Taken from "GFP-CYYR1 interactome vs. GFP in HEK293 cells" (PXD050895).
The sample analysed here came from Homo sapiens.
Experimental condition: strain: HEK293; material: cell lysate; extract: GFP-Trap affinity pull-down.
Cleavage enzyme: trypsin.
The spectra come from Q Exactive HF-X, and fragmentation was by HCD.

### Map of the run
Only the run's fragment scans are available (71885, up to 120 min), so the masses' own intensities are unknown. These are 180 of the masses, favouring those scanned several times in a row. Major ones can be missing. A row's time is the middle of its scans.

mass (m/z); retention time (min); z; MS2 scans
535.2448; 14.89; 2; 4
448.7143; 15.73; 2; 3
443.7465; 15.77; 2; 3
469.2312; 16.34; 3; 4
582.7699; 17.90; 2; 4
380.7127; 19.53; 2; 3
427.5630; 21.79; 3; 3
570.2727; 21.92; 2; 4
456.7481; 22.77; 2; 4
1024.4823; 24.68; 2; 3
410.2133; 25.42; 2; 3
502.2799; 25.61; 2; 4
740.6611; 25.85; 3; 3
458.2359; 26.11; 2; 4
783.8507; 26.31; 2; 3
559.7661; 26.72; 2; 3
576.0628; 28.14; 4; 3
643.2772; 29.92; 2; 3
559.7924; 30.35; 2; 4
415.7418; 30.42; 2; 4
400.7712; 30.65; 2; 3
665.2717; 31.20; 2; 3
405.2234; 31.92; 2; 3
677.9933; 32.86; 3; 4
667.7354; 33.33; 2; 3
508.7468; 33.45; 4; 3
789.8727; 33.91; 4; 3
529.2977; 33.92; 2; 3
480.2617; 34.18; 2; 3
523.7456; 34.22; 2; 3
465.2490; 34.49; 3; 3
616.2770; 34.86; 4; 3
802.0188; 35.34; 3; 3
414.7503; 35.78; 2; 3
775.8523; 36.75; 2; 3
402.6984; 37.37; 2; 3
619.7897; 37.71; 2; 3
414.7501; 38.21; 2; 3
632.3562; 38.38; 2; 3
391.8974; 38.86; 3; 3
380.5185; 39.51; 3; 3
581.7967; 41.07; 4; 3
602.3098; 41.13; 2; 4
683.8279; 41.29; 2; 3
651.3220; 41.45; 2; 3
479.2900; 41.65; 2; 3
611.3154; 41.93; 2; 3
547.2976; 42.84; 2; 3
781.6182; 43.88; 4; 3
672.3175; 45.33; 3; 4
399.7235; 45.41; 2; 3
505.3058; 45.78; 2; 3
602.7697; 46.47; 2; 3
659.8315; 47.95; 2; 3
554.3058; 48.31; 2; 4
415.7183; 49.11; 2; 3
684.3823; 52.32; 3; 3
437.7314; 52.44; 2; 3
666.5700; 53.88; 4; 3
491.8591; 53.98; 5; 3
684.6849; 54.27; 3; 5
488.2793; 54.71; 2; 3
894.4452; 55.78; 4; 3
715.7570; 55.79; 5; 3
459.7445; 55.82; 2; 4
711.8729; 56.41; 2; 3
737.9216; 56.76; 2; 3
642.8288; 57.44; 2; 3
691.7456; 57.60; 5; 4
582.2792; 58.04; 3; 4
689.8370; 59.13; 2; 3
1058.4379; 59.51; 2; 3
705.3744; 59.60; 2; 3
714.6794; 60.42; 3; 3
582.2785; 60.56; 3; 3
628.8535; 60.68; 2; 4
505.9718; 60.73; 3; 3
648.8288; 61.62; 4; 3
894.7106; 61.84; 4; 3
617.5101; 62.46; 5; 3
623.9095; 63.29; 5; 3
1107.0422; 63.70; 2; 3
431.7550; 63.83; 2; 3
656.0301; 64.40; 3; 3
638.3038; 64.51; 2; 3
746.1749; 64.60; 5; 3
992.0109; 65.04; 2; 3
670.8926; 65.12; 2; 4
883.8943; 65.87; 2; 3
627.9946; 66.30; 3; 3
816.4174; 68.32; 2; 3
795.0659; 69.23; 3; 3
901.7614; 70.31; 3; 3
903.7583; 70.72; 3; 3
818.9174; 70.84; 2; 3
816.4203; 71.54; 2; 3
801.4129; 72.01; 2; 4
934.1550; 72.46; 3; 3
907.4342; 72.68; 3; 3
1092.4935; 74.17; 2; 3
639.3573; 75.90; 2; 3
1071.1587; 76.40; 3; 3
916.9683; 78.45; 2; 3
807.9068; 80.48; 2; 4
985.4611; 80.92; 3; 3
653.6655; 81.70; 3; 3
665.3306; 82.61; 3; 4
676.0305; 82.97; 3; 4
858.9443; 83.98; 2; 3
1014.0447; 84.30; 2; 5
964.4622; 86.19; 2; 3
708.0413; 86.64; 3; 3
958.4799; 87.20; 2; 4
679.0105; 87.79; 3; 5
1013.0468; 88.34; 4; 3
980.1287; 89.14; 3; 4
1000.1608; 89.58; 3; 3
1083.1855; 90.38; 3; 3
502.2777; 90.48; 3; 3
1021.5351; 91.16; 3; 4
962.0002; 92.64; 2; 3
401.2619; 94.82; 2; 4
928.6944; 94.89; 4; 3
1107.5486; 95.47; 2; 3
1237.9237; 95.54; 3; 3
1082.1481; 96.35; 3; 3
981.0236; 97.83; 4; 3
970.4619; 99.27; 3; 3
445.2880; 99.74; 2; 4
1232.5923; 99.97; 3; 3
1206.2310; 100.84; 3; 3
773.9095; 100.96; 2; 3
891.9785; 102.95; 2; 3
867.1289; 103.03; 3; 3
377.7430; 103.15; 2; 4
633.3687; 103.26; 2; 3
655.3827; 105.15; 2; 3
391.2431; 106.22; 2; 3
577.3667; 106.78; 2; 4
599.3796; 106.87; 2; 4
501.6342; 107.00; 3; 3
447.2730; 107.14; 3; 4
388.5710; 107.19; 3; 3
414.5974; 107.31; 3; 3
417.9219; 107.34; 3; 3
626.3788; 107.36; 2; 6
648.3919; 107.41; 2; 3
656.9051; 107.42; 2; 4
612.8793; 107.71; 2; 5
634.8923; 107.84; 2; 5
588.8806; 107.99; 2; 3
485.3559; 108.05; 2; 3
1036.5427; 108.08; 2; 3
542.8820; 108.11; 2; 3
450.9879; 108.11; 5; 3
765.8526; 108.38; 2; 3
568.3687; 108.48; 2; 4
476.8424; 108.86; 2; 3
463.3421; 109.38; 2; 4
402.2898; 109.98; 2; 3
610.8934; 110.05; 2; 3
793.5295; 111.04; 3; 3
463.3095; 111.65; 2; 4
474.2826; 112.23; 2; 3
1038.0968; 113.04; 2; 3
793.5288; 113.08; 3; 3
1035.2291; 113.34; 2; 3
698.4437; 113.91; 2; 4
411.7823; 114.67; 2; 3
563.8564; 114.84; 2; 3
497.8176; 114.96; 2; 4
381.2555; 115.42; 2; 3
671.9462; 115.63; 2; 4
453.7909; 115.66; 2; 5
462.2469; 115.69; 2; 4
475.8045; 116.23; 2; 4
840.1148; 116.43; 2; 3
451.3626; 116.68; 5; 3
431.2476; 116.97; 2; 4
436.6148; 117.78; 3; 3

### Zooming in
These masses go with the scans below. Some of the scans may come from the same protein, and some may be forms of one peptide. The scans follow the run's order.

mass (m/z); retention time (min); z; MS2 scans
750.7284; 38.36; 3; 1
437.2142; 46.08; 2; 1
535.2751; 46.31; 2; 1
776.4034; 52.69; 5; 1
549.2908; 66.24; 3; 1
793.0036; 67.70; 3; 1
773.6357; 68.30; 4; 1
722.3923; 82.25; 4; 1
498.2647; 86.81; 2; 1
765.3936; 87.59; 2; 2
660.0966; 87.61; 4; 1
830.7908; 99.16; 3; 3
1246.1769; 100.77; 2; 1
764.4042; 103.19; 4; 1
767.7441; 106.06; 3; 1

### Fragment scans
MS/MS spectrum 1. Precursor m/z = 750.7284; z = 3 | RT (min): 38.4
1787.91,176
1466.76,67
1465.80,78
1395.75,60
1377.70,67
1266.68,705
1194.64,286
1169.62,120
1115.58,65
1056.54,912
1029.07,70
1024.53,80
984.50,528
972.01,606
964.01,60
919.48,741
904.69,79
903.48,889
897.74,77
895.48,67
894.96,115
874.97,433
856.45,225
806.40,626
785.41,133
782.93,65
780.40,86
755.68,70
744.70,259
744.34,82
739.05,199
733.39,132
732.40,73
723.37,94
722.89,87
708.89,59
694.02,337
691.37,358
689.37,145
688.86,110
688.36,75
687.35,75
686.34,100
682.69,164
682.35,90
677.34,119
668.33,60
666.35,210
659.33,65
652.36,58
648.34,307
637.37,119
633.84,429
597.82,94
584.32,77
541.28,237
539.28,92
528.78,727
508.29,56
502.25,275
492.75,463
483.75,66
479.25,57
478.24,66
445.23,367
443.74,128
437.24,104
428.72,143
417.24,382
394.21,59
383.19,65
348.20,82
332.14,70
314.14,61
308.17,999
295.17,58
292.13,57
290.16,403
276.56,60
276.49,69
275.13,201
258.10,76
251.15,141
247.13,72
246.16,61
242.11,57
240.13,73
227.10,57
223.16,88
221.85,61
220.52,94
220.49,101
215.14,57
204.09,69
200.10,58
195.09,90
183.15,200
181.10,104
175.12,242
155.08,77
Putative peptide: GIHHGPSVAQPIHLDSTQLSR - almost certain
Protein: Kinetochore protein Spc24 (SPC24, Q8NBT2)
Assignments: int. GP at 155.08; y1 at 175.12; int. HG at 195.09; int. AQ at 200.10; int. IH-28 at 223.16; int. GPS at 242.11; int. HH-28 at 247.13; int. IH at 251.15; int. HH at 275.13; b3-18 at 290.16; b3 at 308.17; int. HHG at 332.14; int. PIH at 348.20; a4 at 417.24; b9^2+ at 428.72; b4 at 445.23; b10-18^2+ at 483.75; b10^2+ at 492.75; b5 at 502.25; y9^2+ at 528.78; b11^2+ at 541.28; b12^2+ at 597.82; y11^2+ at 633.84; y18^3+ at 648.34; b13^2+ at 666.35; b7-18 at 668.33; b7 at 686.34; y12-18^2+ at 688.86; y12-17^2+ at 689.37; y6 at 691.37; y19^3+ at 694.02; b14^2+ at 722.89; y13^2+ at 733.39; b15^2+ at 780.40; y14^2+ at 782.93; b8 at 785.41; y7 at 806.40; b9 at 856.45; y16^2+ at 874.97; y17-17^2+ at 894.96; y17^2+ at 903.48; y8 at 919.48; y18^2+ at 972.01; b10 at 984.50; y9 at 1056.54; y10 at 1169.62; b12 at 1194.64; y11 at 1266.68; y12-17 at 1377.70

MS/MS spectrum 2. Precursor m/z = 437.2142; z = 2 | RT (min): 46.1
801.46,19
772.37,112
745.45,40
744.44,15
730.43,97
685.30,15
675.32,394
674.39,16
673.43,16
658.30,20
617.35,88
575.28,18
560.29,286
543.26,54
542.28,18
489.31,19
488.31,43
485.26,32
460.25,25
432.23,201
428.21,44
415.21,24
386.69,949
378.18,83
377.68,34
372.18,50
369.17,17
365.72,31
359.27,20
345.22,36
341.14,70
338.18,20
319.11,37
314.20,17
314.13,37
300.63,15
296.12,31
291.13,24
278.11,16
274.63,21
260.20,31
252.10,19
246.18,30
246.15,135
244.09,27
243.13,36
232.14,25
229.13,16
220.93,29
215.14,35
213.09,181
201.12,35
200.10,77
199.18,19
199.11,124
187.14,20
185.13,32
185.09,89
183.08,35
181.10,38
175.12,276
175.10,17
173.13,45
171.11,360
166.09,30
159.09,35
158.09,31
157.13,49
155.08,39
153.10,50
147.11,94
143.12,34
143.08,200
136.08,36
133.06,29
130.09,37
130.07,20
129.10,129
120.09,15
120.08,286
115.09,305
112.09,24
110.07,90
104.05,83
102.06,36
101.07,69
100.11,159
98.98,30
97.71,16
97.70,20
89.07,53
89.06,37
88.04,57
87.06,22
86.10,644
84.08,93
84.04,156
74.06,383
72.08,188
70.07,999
Putative peptide: TPDQWAR - almost certain
Protein: BolA-like protein 2 (BOLA2, Q9H3K6)
Assignments: imm(P) at 70.07; a1 at 74.06; imm(Q-17) at 84.04; imm(D) at 88.04; imm(Q) at 101.07; imm(R-17) at 112.09; y1-17 at 158.09; imm(W) at 159.09; a2 at 171.11; y1 at 175.12; b2-18 at 181.10; int. PD-28 at 185.09; b2 at 199.11; int. PD at 213.09; y2-17 at 229.13; int. DQ at 244.09; y2 at 246.15; b3-18 at 296.12; b3 at 314.13; int. PDQ at 341.14; y6-18^2+ at 377.68; y6-17^2+ at 378.18; y6^2+ at 386.69; y3-17 at 415.21; precursor-18^2+ at 428.21; y3 at 432.23; y4-18 at 542.28; y4-17 at 543.26; y4 at 560.29; y5-17 at 658.30; y5 at 675.32; y6 at 772.37

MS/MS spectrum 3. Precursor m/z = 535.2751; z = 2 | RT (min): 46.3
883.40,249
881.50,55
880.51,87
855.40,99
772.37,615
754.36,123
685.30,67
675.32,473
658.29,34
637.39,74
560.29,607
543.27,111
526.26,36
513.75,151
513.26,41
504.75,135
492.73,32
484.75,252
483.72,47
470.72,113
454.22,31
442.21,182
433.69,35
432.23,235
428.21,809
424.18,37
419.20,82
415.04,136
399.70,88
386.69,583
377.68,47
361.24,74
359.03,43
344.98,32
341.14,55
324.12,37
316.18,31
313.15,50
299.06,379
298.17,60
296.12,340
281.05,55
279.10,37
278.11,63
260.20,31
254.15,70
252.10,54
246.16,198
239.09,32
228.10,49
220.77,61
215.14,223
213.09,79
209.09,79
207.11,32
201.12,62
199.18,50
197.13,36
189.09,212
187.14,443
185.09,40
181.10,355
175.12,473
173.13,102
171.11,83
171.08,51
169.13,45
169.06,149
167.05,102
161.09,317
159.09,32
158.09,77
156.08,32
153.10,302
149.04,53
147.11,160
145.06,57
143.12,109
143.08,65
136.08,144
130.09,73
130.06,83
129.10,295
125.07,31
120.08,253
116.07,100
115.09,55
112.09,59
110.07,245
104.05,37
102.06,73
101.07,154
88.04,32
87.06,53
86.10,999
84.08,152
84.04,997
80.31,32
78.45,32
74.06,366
Compared with scan 2, this peptide measures about 196.12 Da heavier. The peaks in common include scan 2's y1, y2, y3, y4, y5, y6 and y6^2+.
Putative peptide: TLT[-18.0106]PDQWAR - highly likely
Protein: BolA-like protein 2 (BOLA2, Q9H3K6)
Assignments: a1 at 74.06; imm(Q-17) at 84.04; imm(L/I) at 86.10; imm(D) at 88.04; imm(Q) at 101.07; imm(R-17) at 112.09; int. T[-18.0106]P-28 at 153.10; y1-17 at 158.09; imm(W) at 159.09; y1 at 175.12; int. T[-18.0106]P at 181.10; int. PD-28 at 185.09; a2 at 187.14; b2-18 at 197.13; int. PD at 213.09; b2 at 215.14; y2 at 246.16; int. T[-18.0106]PD-18 at 278.11; int. T[-18.0106]PD at 296.12; b3 at 298.17; int. PDQ at 341.14; y6-18^2+ at 377.68; y6^2+ at 386.69; y7-18^2+ at 419.20; int. T[-18.0106]PDQ at 424.18; y7^2+ at 428.21; y3 at 432.23; y8^2+ at 484.75; precursor-18^2+ at 526.26; y4-17 at 543.27; y4 at 560.29; y5-17 at 658.29; y5 at 675.32; y6-18 at 754.36; y6 at 772.37

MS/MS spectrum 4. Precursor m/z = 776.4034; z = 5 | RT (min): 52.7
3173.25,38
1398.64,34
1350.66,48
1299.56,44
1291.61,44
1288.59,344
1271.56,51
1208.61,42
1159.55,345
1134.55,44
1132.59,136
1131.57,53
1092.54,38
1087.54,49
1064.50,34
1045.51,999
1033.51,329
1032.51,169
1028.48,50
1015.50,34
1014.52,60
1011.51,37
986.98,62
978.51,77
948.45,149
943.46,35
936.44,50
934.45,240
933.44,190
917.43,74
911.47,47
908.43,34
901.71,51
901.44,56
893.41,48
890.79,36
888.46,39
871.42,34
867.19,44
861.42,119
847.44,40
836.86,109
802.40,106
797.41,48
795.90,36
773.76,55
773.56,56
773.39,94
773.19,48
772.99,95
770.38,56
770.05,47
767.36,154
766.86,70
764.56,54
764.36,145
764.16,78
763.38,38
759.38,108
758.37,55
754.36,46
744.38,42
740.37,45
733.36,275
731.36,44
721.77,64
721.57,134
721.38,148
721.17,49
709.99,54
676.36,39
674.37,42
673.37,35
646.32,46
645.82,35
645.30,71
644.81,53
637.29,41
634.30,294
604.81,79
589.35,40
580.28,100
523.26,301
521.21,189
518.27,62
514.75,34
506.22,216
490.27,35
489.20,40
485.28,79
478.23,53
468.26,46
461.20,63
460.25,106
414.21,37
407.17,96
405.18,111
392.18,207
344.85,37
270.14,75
Putative peptide: YLHQNRVPAEPSSLLSLSASHNQLSHTDLELHQR - about even
Protein: DISP complex protein LRCH3 (LRCH3, Q96II8), if the peptide is right
Assignments: b3 at 414.21; b10^2+ at 604.81; y32^5+ at 721.17; b13-18^2+ at 731.36; b13^2+ at 740.37; precursor-17^5+ at 772.99; y13^2+ at 795.90; b16-17^2+ at 888.46; y24^3+ at 890.79; b7 at 911.47; y16-18^2+ at 934.45; y16^2+ at 943.46; y17^2+ at 986.98; y8 at 1011.51; y9-17 at 1131.57; b10 at 1208.61
Probable co-eluting peptide: YVENPSQVLNCER [z=2] - b3 at 392.18; y3 at 407.17; b4 at 506.22; y4 at 521.21; y5 at 634.30; y6 at 733.36; y7 at 861.42; y8 at 948.45; y9 at 1045.51; y10 at 1159.55; y11 at 1288.59

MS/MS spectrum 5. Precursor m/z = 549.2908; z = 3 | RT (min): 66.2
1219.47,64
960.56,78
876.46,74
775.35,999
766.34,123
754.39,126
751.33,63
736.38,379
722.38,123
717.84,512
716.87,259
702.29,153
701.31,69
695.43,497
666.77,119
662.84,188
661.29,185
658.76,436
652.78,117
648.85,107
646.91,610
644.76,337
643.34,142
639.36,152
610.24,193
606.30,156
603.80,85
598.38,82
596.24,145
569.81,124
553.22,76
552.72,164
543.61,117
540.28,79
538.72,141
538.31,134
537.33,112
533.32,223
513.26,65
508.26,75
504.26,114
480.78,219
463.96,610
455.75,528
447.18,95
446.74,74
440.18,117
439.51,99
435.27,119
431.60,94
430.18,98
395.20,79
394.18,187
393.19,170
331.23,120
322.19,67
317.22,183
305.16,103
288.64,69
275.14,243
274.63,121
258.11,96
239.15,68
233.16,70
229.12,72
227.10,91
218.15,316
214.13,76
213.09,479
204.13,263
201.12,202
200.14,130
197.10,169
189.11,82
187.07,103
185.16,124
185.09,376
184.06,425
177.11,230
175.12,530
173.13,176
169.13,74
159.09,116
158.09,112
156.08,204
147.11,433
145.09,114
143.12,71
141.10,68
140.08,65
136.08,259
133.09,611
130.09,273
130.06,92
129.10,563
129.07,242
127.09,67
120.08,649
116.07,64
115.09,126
Putative peptide: GRFFLDRDGFLFR - highly likely; GRFFIDRDGFLFR - less likely
The I/L forms fit the peaks equally well.
Protein: BTB/POZ domain-containing protein KCTD12 (KCTD12, Q96CX2) (or a close relative)
Assignments, assuming the first: imm(F) at 120.08; y1-17 at 158.09; y1 at 175.12; b2-17 at 197.10; b2 at 214.13; y2-17 at 305.16; y2 at 322.19; y3 at 435.27; b7^2+ at 446.74; y7^2+ at 455.75; b8^2+ at 504.26; b4 at 508.26; y8^2+ at 513.26; precursor-17^3+ at 543.61; y9^2+ at 569.81; b10^2+ at 606.30; y5 at 639.36; y10^2+ at 643.34; b11^2+ at 662.84; y11^2+ at 716.87; b6 at 736.38; y6 at 754.39

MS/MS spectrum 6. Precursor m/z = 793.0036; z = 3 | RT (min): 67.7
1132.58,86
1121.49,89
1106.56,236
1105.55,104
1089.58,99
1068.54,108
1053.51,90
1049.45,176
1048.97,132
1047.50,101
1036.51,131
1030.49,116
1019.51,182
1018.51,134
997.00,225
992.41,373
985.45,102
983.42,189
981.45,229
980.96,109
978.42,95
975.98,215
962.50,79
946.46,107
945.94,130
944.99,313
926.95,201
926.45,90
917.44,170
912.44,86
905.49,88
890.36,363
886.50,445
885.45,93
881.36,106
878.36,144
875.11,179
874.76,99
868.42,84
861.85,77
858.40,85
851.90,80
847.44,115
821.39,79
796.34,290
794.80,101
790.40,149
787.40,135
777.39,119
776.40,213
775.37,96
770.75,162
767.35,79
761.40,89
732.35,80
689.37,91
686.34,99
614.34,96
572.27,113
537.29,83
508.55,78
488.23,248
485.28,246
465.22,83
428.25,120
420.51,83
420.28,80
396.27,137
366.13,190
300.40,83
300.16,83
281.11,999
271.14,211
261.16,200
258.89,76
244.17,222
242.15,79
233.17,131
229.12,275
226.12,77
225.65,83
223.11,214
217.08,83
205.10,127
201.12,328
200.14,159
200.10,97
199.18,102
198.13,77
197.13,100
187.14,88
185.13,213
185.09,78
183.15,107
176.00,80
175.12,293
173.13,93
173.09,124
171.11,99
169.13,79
Putative peptide: VEAKKEESEESDDDMGFGLFD - highly likely
Protein: Large ribosomal subunit protein P1 (RPLP1, P05386)
Assignments: a2 at 201.12; b2 at 229.12; y2 at 281.11; b3 at 300.16; b4 at 428.25; b14^2+ at 796.34; b15^2+ at 861.85; b16-18^2+ at 881.36; b16^2+ at 890.36; b18-18^2+ at 983.42; b18^2+ at 992.41; b9 at 1030.49; b19^2+ at 1048.97

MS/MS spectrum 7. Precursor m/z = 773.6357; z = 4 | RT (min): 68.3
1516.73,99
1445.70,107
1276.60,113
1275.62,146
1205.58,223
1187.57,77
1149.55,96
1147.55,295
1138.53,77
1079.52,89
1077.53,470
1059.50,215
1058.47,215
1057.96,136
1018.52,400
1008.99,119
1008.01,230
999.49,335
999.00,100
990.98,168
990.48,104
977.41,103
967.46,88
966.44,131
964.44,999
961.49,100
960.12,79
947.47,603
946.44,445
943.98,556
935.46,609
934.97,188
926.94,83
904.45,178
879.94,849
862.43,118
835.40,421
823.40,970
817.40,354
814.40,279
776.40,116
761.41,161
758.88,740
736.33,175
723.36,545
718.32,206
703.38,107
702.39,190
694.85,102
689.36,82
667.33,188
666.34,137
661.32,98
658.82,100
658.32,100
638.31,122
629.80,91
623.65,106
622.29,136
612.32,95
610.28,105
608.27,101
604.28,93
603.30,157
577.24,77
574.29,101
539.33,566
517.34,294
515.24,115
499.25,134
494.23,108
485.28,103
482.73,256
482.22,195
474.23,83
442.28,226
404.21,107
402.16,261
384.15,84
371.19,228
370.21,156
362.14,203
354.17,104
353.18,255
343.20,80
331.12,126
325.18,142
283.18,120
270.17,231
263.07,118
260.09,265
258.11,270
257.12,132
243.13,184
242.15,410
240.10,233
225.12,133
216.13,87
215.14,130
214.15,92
Putative peptide: EQVHQGGVELQQLEAGLQEAGEEDTRLK - almost certain
Protein: Kinetochore protein Spc24 (SPC24, Q8NBT2)
Assignments: int. LQ-28 at 214.15; b2-18 at 240.10; int. LQ at 242.15; int. QQ at 257.12; b2 at 258.11; int. ELQ-18 at 353.18; int. LQQ at 370.21; int. ELQ at 371.19; b9^2+ at 482.73; b4 at 494.23; int. ELQQ at 499.25; y4 at 517.34; y10^2+ at 574.29; b11^2+ at 603.30; b5-18 at 604.28; b5 at 622.29; y11-17^2+ at 629.80; y11^2+ at 638.31; b12-18^2+ at 658.32; b12-17^2+ at 658.82; b12^2+ at 667.33; y12^2+ at 694.85; b7-18 at 718.32; y13^2+ at 723.36; b7 at 736.33; y14^2+ at 758.88; y6 at 761.41; y15-18^2+ at 814.40; b8-18 at 817.40; y15^2+ at 823.40; b8 at 835.40; y16^2+ at 879.94; y17-18^2+ at 934.97; y17-17^2+ at 935.46; y17^2+ at 943.98; b9-18 at 946.44; y8 at 947.47; b9 at 964.44; y18-18^2+ at 999.00; y18-17^2+ at 999.49; y18^2+ at 1008.01; y9 at 1018.52; b10-18 at 1059.50; b10 at 1077.53; y10 at 1147.55; b11-18 at 1187.57; b11 at 1205.58; y11 at 1275.62; y13 at 1445.70

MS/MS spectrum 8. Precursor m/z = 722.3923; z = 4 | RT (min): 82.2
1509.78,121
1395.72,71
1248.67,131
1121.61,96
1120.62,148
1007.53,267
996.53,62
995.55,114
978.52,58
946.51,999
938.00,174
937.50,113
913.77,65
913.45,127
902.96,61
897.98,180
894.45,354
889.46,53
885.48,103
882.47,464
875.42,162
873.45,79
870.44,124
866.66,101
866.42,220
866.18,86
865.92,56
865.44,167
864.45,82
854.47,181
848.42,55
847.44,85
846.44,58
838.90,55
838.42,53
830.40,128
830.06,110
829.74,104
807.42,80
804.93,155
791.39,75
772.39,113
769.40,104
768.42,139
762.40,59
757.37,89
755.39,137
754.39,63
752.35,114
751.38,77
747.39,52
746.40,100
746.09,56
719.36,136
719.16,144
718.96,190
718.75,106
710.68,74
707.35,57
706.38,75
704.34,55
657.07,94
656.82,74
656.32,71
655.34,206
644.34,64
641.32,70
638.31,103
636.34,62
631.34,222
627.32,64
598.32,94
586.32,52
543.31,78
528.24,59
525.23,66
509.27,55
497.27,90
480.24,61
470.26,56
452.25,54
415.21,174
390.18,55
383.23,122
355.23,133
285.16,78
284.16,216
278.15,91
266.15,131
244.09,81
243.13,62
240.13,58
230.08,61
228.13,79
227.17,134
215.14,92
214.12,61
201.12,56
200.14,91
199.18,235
Putative peptide: LLQDQGLNIPSVVNFQIISTYKHMK - almost certain
Protein: Zinc finger CCCH-type antiviral protein 1-like (ZC3HAV1L, Q96H79)
Assignments: a2 at 199.18; int. LN-28 at 200.14; int. IS at 201.12; int. VN at 214.12; b2 at 227.17; int. LN at 228.13; int. QD at 244.09; int. PSV-18 at 266.15; y2 at 278.15; int. PSV at 284.16; int. GLN at 285.16; b3 at 355.23; int. PSVV at 383.23; int. NFQ at 390.18; y3 at 415.21; b4-18 at 452.25; b4 at 470.26; int. STYK at 480.24; int. PSVVN at 497.27; y4 at 543.31; b5 at 598.32; y16^3+ at 631.34; b6-17 at 638.31; int. PSVVNF at 644.34; b6 at 655.34; y5 at 706.38; y12-18^2+ at 746.40; y12^2+ at 755.39; b7 at 768.42; y13^2+ at 804.93; y6 at 807.42; y14^2+ at 854.47; b8-18 at 864.45; b8-17 at 865.44; b8 at 882.47; y15-17^2+ at 889.46; y7 at 894.45; y15^2+ at 897.98; y16-18^2+ at 937.50; y16-17^2+ at 938.00; y16^2+ at 946.51; b9-17 at 978.52; b9 at 995.55; y8 at 1007.53; y9 at 1120.62; y10 at 1248.67; y11 at 1395.72; y12 at 1509.78

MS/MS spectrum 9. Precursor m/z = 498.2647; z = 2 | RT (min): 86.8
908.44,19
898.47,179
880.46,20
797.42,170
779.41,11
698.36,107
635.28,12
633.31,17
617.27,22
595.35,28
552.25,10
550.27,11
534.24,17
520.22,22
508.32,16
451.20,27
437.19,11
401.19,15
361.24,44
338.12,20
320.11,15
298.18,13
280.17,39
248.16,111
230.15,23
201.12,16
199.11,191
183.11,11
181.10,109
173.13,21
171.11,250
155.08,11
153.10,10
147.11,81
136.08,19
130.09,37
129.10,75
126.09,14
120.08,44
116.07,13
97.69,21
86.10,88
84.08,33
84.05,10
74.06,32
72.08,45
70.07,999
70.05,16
Putative peptide: PTVCSFLTK - almost certain
Protein: Zinc finger CCCH-type antiviral protein 1-like (ZC3HAV1L, Q96H79)
Assignments: imm(P) at 70.07; imm(V) at 72.08; imm(T) at 74.06; imm(K-17) at 84.08; imm(L/I) at 86.10; imm(F) at 120.08; y1-18 at 129.10; y1-17 at 130.09; y1 at 147.11; a2 at 171.11; int. TV-28 at 173.13; b2-18 at 181.10; int. TV-18 at 183.11; b2 at 199.11; int. TV at 201.12; y2-18 at 230.15; y2 at 248.16; b3-18 at 280.17; b3 at 298.18; int. CSF-18 at 320.11; int. CSF at 338.12; y3 at 361.24; b4 at 401.19; int. VCSF at 437.19; int. CSFL at 451.20; y4 at 508.32; y5 at 595.35; b6-18 at 617.27; b6 at 635.28; y6 at 698.36; y7-18 at 779.41; y7 at 797.42; y8-18 at 880.46; y8 at 898.47

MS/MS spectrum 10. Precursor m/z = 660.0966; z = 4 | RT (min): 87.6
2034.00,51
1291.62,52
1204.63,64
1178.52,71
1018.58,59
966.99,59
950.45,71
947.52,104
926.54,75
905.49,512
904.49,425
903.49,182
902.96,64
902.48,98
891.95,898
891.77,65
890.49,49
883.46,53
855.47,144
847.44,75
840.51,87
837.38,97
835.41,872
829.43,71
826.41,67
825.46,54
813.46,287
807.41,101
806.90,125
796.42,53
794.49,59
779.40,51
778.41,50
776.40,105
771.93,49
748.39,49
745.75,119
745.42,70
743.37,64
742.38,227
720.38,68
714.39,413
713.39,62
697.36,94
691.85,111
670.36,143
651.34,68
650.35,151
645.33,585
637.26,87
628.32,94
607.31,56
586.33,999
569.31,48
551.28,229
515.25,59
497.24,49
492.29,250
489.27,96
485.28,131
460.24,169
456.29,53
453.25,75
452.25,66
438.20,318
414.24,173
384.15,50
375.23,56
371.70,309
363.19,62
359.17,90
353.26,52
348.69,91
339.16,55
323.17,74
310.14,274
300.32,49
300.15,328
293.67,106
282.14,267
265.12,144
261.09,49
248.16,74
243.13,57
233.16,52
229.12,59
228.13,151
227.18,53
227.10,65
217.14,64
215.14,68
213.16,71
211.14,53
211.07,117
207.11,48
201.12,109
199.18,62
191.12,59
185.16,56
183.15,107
Putative peptide: TGKPFNPLLGETYELVRDDLGFR - highly likely
Protein: Oxysterol-binding protein-related protein 1 (OSBPL1A, Q9BXW6)
Assignments: int. LGE-18 at 282.14; int. LGE at 300.15; b6^2+ at 323.17; int. PFN at 359.17; b7-17^2+ at 363.19; b7^2+ at 371.70; y4 at 492.29; b11-17^2+ at 569.31; y5 at 607.31; b6 at 645.33; y11^2+ at 691.85; a7 at 714.39; b7 at 742.38; y13^2+ at 806.90; y14-18^2+ at 826.41; y14^2+ at 835.41; b8 at 855.47; y15^2+ at 891.95

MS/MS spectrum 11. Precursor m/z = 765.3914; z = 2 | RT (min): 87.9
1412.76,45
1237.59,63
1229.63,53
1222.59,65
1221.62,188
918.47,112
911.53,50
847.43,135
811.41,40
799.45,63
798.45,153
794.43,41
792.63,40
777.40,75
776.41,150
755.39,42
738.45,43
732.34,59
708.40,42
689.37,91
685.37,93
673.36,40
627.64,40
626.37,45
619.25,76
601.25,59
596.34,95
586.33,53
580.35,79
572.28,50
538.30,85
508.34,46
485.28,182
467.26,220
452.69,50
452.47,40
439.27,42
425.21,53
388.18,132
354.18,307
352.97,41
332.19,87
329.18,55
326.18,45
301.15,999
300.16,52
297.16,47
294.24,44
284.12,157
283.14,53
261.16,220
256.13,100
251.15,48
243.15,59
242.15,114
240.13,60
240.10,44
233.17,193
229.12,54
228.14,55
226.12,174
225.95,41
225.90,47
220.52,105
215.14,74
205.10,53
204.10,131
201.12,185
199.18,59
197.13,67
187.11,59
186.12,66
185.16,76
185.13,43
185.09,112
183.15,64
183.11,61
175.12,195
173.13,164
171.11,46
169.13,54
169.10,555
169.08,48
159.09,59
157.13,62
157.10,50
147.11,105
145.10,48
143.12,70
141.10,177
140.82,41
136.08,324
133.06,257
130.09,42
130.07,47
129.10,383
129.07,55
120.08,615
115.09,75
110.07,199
Putative peptide: LFAPQQILQCSPAN - almost certain
Protein: Thymidine kinase, cytosolic (TK1, P04183)
Assignments: imm(F) at 120.08; y1 at 133.06; y2 at 204.10; a2 at 233.17; b2-18 at 243.15; int. SPA at 256.13; b2 at 261.16; y3-18 at 283.14; y3-17 at 284.12; y3 at 301.15; b3 at 332.19; int. PQQ at 354.18; y4 at 388.18; int. APQQ at 425.21; int. PQQI at 467.26; int. PQQIL at 580.35; y6-18 at 601.25; y6 at 619.25; b6 at 685.37; int. PQQILQ at 708.40; y7 at 732.34; b7 at 798.45; b8 at 911.53; b11 at 1229.63

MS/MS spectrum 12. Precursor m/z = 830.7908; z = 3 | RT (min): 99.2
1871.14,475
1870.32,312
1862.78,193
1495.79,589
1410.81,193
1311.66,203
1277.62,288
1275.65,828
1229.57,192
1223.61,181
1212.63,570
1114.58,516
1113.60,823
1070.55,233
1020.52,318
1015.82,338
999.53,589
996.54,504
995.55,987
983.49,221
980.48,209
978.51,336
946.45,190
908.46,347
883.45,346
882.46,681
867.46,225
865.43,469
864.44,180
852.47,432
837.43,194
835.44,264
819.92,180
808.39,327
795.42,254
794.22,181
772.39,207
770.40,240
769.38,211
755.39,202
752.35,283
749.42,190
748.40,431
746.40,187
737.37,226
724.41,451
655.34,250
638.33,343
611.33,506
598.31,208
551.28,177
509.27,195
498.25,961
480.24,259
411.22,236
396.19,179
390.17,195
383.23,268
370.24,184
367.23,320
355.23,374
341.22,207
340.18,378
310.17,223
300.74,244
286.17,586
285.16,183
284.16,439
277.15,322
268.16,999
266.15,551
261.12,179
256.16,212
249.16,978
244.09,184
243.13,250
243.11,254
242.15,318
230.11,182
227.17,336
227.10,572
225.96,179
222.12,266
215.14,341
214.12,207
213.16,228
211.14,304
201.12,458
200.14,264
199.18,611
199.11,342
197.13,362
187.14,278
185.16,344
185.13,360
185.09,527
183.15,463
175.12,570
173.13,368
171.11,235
Against scan 8, the neutral mass is about 396.19 Da lighter. The peaks in common include scan 8's b2, b3, b5, b6, b8 and b9. Moved by the same mass: scan 8's y7 to 498.25 (y4 here), y8 to 611.33 (y5 here), y10 to 852.47 (y7 here), y11 to 999.53 (y8 here), y12 to 1113.60 (y9 here).
Putative peptide: LLQDQGLNIPSVVNFQIISTYK - highly likely
Protein: Zinc finger CCCH-type antiviral protein 1-like (ZC3HAV1L, Q96H79)
Assignments: a2 at 199.18; b2 at 227.17; int. PSV-18 at 266.15; int. SVV-18 at 268.16; int. PSV at 284.16; int. SVV at 286.17; y2 at 310.17; int. LNI at 341.22; b3 at 355.23; int. PSVV at 383.23; int. NFQ at 390.17; y3 at 411.22; y4-18 at 480.24; y4 at 498.25; b5 at 598.31; y5 at 611.33; b6-17 at 638.33; b6 at 655.34; y6 at 724.41; y13^2+ at 748.40; y20^3+ at 755.39; y7-17 at 835.44; y7 at 852.47; b8-18 at 864.44; b8-17 at 865.43; b8 at 882.46; b9-17 at 978.51; b9 at 995.55; y8 at 999.53; y9 at 1113.60; y10 at 1212.63; y13 at 1495.79

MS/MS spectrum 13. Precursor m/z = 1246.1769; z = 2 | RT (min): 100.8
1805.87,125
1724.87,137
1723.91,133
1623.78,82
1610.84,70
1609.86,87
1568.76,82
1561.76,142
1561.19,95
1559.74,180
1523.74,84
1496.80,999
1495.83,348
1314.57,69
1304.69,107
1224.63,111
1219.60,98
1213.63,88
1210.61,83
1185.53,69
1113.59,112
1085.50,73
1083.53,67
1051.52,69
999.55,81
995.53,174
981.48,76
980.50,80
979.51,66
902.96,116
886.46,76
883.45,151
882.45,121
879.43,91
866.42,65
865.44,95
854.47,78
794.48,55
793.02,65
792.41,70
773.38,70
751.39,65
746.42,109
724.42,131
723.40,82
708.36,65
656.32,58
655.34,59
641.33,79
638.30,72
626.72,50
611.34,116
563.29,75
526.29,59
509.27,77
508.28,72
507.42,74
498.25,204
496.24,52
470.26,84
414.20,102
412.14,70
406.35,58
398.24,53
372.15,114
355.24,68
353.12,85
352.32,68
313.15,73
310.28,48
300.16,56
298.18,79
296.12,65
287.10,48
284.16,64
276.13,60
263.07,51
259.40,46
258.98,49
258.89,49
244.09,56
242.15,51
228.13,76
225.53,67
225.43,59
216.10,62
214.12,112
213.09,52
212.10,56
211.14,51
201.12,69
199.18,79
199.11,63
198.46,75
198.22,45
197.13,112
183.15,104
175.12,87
Relative to scan 12, this peptide measures about 0.99 Da heavier. Shared peaks include that scan's b3, b6, b8, b9, y4, y5, y6 and y8. Shifted by that mass: scan 12's y10 to 1213.63, y13 to 1496.80.
Putative peptide: LLQDQGLNIPSVVN[+0.9840]FQIISTYK - about even; LLQDQGLN[+0.9840]IPSVVNFQIISTYK - less likely
Same sequence; the site is what is uncertain.
Protein: Zinc finger CCCH-type antiviral protein 1-like (ZC3HAV1L, Q96H79), if the peptide is right
Assignments, assuming the first: a2 at 199.18; int. PSV at 284.16; int. IPS at 298.18; b3 at 355.24; int. QDQ at 372.15; int. GLNI at 398.24; int. DQGL at 414.20; b4 at 470.26; y4 at 498.25; y5 at 611.34; b6-17 at 638.30; b6 at 655.34; y6 at 724.42; b7-17 at 751.39; a8 at 854.47; b8-17 at 865.44; b8 at 882.45; b9 at 995.53; y8 at 999.55; y10 at 1213.63; y13 at 1496.80; y14 at 1609.86; y15 at 1723.91

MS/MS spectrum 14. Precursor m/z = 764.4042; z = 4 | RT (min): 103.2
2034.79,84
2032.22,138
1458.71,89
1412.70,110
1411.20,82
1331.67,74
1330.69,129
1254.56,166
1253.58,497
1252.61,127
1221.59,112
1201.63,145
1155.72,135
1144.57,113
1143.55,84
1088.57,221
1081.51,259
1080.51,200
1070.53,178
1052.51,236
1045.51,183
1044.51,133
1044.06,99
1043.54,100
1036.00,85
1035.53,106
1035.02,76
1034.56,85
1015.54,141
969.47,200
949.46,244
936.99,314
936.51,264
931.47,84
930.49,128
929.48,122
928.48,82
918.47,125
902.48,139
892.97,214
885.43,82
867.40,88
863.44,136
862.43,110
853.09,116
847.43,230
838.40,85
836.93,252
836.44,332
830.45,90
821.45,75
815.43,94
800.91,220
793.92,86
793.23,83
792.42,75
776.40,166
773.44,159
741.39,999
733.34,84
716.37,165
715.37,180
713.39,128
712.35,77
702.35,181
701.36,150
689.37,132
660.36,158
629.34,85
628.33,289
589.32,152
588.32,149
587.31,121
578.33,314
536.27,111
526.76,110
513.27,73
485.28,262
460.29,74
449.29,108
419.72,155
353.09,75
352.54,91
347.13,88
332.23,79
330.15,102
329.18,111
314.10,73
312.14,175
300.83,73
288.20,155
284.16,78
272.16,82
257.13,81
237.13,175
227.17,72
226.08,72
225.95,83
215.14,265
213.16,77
Putative peptide: HVLVEYPMTLSLAAAQELWELAEQKGK - almost certain
Protein: Biliverdin reductase A (BLVRA, P53004)
Assignments: b2 at 237.13; int. SLA at 272.16; int. PMT-18 at 312.14; int. PMT at 330.15; y3 at 332.23; b7^2+ at 419.72; b4 at 449.29; y4 at 460.29; b9-18^2+ at 526.76; y9-17^2+ at 536.27; b5 at 578.33; y5 at 589.32; y6 at 660.36; a6 at 713.39; b6 at 741.39; y7 at 773.44; y14-17^2+ at 792.42; y14^2+ at 800.91; y15^2+ at 836.44; y16^2+ at 892.97; y8 at 902.48; b17-18^2+ at 918.47; y17^2+ at 936.51; b8 at 969.47; y19-18^2+ at 1034.56; y19^2+ at 1043.54; b9-18 at 1052.51; b9 at 1070.53; y9 at 1088.57; y10 at 1201.63; b11-18 at 1252.61; y11 at 1330.69

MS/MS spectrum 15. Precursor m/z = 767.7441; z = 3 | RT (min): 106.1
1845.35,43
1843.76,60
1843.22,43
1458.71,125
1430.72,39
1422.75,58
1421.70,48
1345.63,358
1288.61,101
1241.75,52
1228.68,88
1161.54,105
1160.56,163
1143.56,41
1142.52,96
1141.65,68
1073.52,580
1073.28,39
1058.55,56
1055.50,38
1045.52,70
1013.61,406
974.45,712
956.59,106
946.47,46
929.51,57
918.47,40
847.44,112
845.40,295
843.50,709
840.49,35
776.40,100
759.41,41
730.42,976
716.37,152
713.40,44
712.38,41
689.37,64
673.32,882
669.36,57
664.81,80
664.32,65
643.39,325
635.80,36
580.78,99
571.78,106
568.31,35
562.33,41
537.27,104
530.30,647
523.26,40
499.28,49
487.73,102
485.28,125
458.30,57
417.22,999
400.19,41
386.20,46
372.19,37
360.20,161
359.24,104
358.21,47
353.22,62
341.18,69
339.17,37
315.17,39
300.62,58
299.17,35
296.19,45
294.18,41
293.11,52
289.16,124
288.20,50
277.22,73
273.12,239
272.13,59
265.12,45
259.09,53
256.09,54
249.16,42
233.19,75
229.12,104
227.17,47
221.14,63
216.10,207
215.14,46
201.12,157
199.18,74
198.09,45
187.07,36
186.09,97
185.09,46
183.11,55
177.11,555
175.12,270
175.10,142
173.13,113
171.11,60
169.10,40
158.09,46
Putative peptide: [+42.0106]-AAFRDIEEVSQGLLSLLGANR - almost certain
Protein: Kinetochore protein Spc24 (SPC24, Q8NBT2)
Assignments: y1-17 at 158.09; int. GL at 171.11; int. LS-28 at 173.13; y1 at 175.12; int. LS-18 at 183.11; b2 at 185.09; int. QG at 186.09; int. SQ-18 at 198.09; int. LL-28 at 199.18; int. LS at 201.12; int. SQ at 216.10; int. LL at 227.17; int. DI at 229.12; int. EE at 259.09; y2-17 at 272.13; int. SQG at 273.12; y2 at 289.16; int. QGL at 299.17; int. VSQ at 315.17; y3 at 360.20; int. VSQG at 372.19; int. SQGL at 386.20; y4-17 at 400.19; y4 at 417.22; b8^2+ at 487.73; y5 at 530.30; b9^2+ at 537.27; y11-18^2+ at 562.33; b10-18^2+ at 571.78; b10^2+ at 580.78; b11-18^2+ at 635.80; y6 at 643.39; b12-18^2+ at 664.32; b12-17^2+ at 664.81; b12^2+ at 673.32; y7-17 at 713.40; b6 at 716.37; y7 at 730.42; y8 at 843.50; y9 at 956.59; b8 at 974.45; y10 at 1013.61; b9 at 1073.52; b10 at 1160.56; b11 at 1288.61; b12 at 1345.63; a13 at 1430.72; b13 at 1458.71

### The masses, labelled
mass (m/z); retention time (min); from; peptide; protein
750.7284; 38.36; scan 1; GIHHGPSVAQPIHLDSTQLSR; SPC24
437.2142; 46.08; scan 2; TPDQWAR; BOLA2
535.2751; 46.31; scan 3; TLT[-18.0106]PDQWAR; BOLA2
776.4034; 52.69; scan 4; YLHQNRVPAEPSSLLSLSASHNQLSHTDLELHQR (uncertain); LRCH3, if the peptide is right
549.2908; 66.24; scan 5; GRFFLDRDGFLFR; KCTD12 (or a close relative)
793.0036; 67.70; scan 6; VEAKKEESEESDDDMGFGLFD; RPLP1
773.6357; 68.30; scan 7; EQVHQGGVELQQLEAGLQEAGEEDTRLK; SPC24
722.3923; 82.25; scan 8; LLQDQGLNIPSVVNFQIISTYKHMK; ZC3HAV1L
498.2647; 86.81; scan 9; PTVCSFLTK; ZC3HAV1L
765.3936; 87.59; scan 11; LFAPQQILQCSPAN; TK1
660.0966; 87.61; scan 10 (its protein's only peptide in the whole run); TGKPFNPLLGETYELVRDDLGFR; OSBPL1A (rests on one peptide)
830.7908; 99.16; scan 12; LLQDQGLNIPSVVNFQIISTYK; ZC3HAV1L
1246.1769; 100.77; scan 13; LLQDQGLNIPSVVN[+0.9840]FQIISTYK (uncertain); ZC3HAV1L, if the peptide is right
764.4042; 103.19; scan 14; HVLVEYPMTLSLAAAQELWELAEQKGK; BLVRA
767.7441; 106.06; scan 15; [+42.0106]-AAFRDIEEVSQGLLSLLGANR; SPC24

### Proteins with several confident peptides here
- Scans 1, 7 and 15: 3 peptides of Kinetochore protein Spc24 (SPC24, Q8NBT2). These scans cover residues 2-22, 71-98 and 162-182 of its 197 residues.
- Scans 2 and 3: 2 peptides of BolA-like protein 2 (BOLA2, Q9H3K6). These scans cover residues 74-82 of its 86 residues.
- Scans 8, 9 and 12: 3 peptides of Zinc finger CCCH-type antiviral protein 1-like (ZC3HAV1L, Q96H79). These scans cover residues 4-12 and 221-245 of its 300 residues. Scan 13 may belong here too.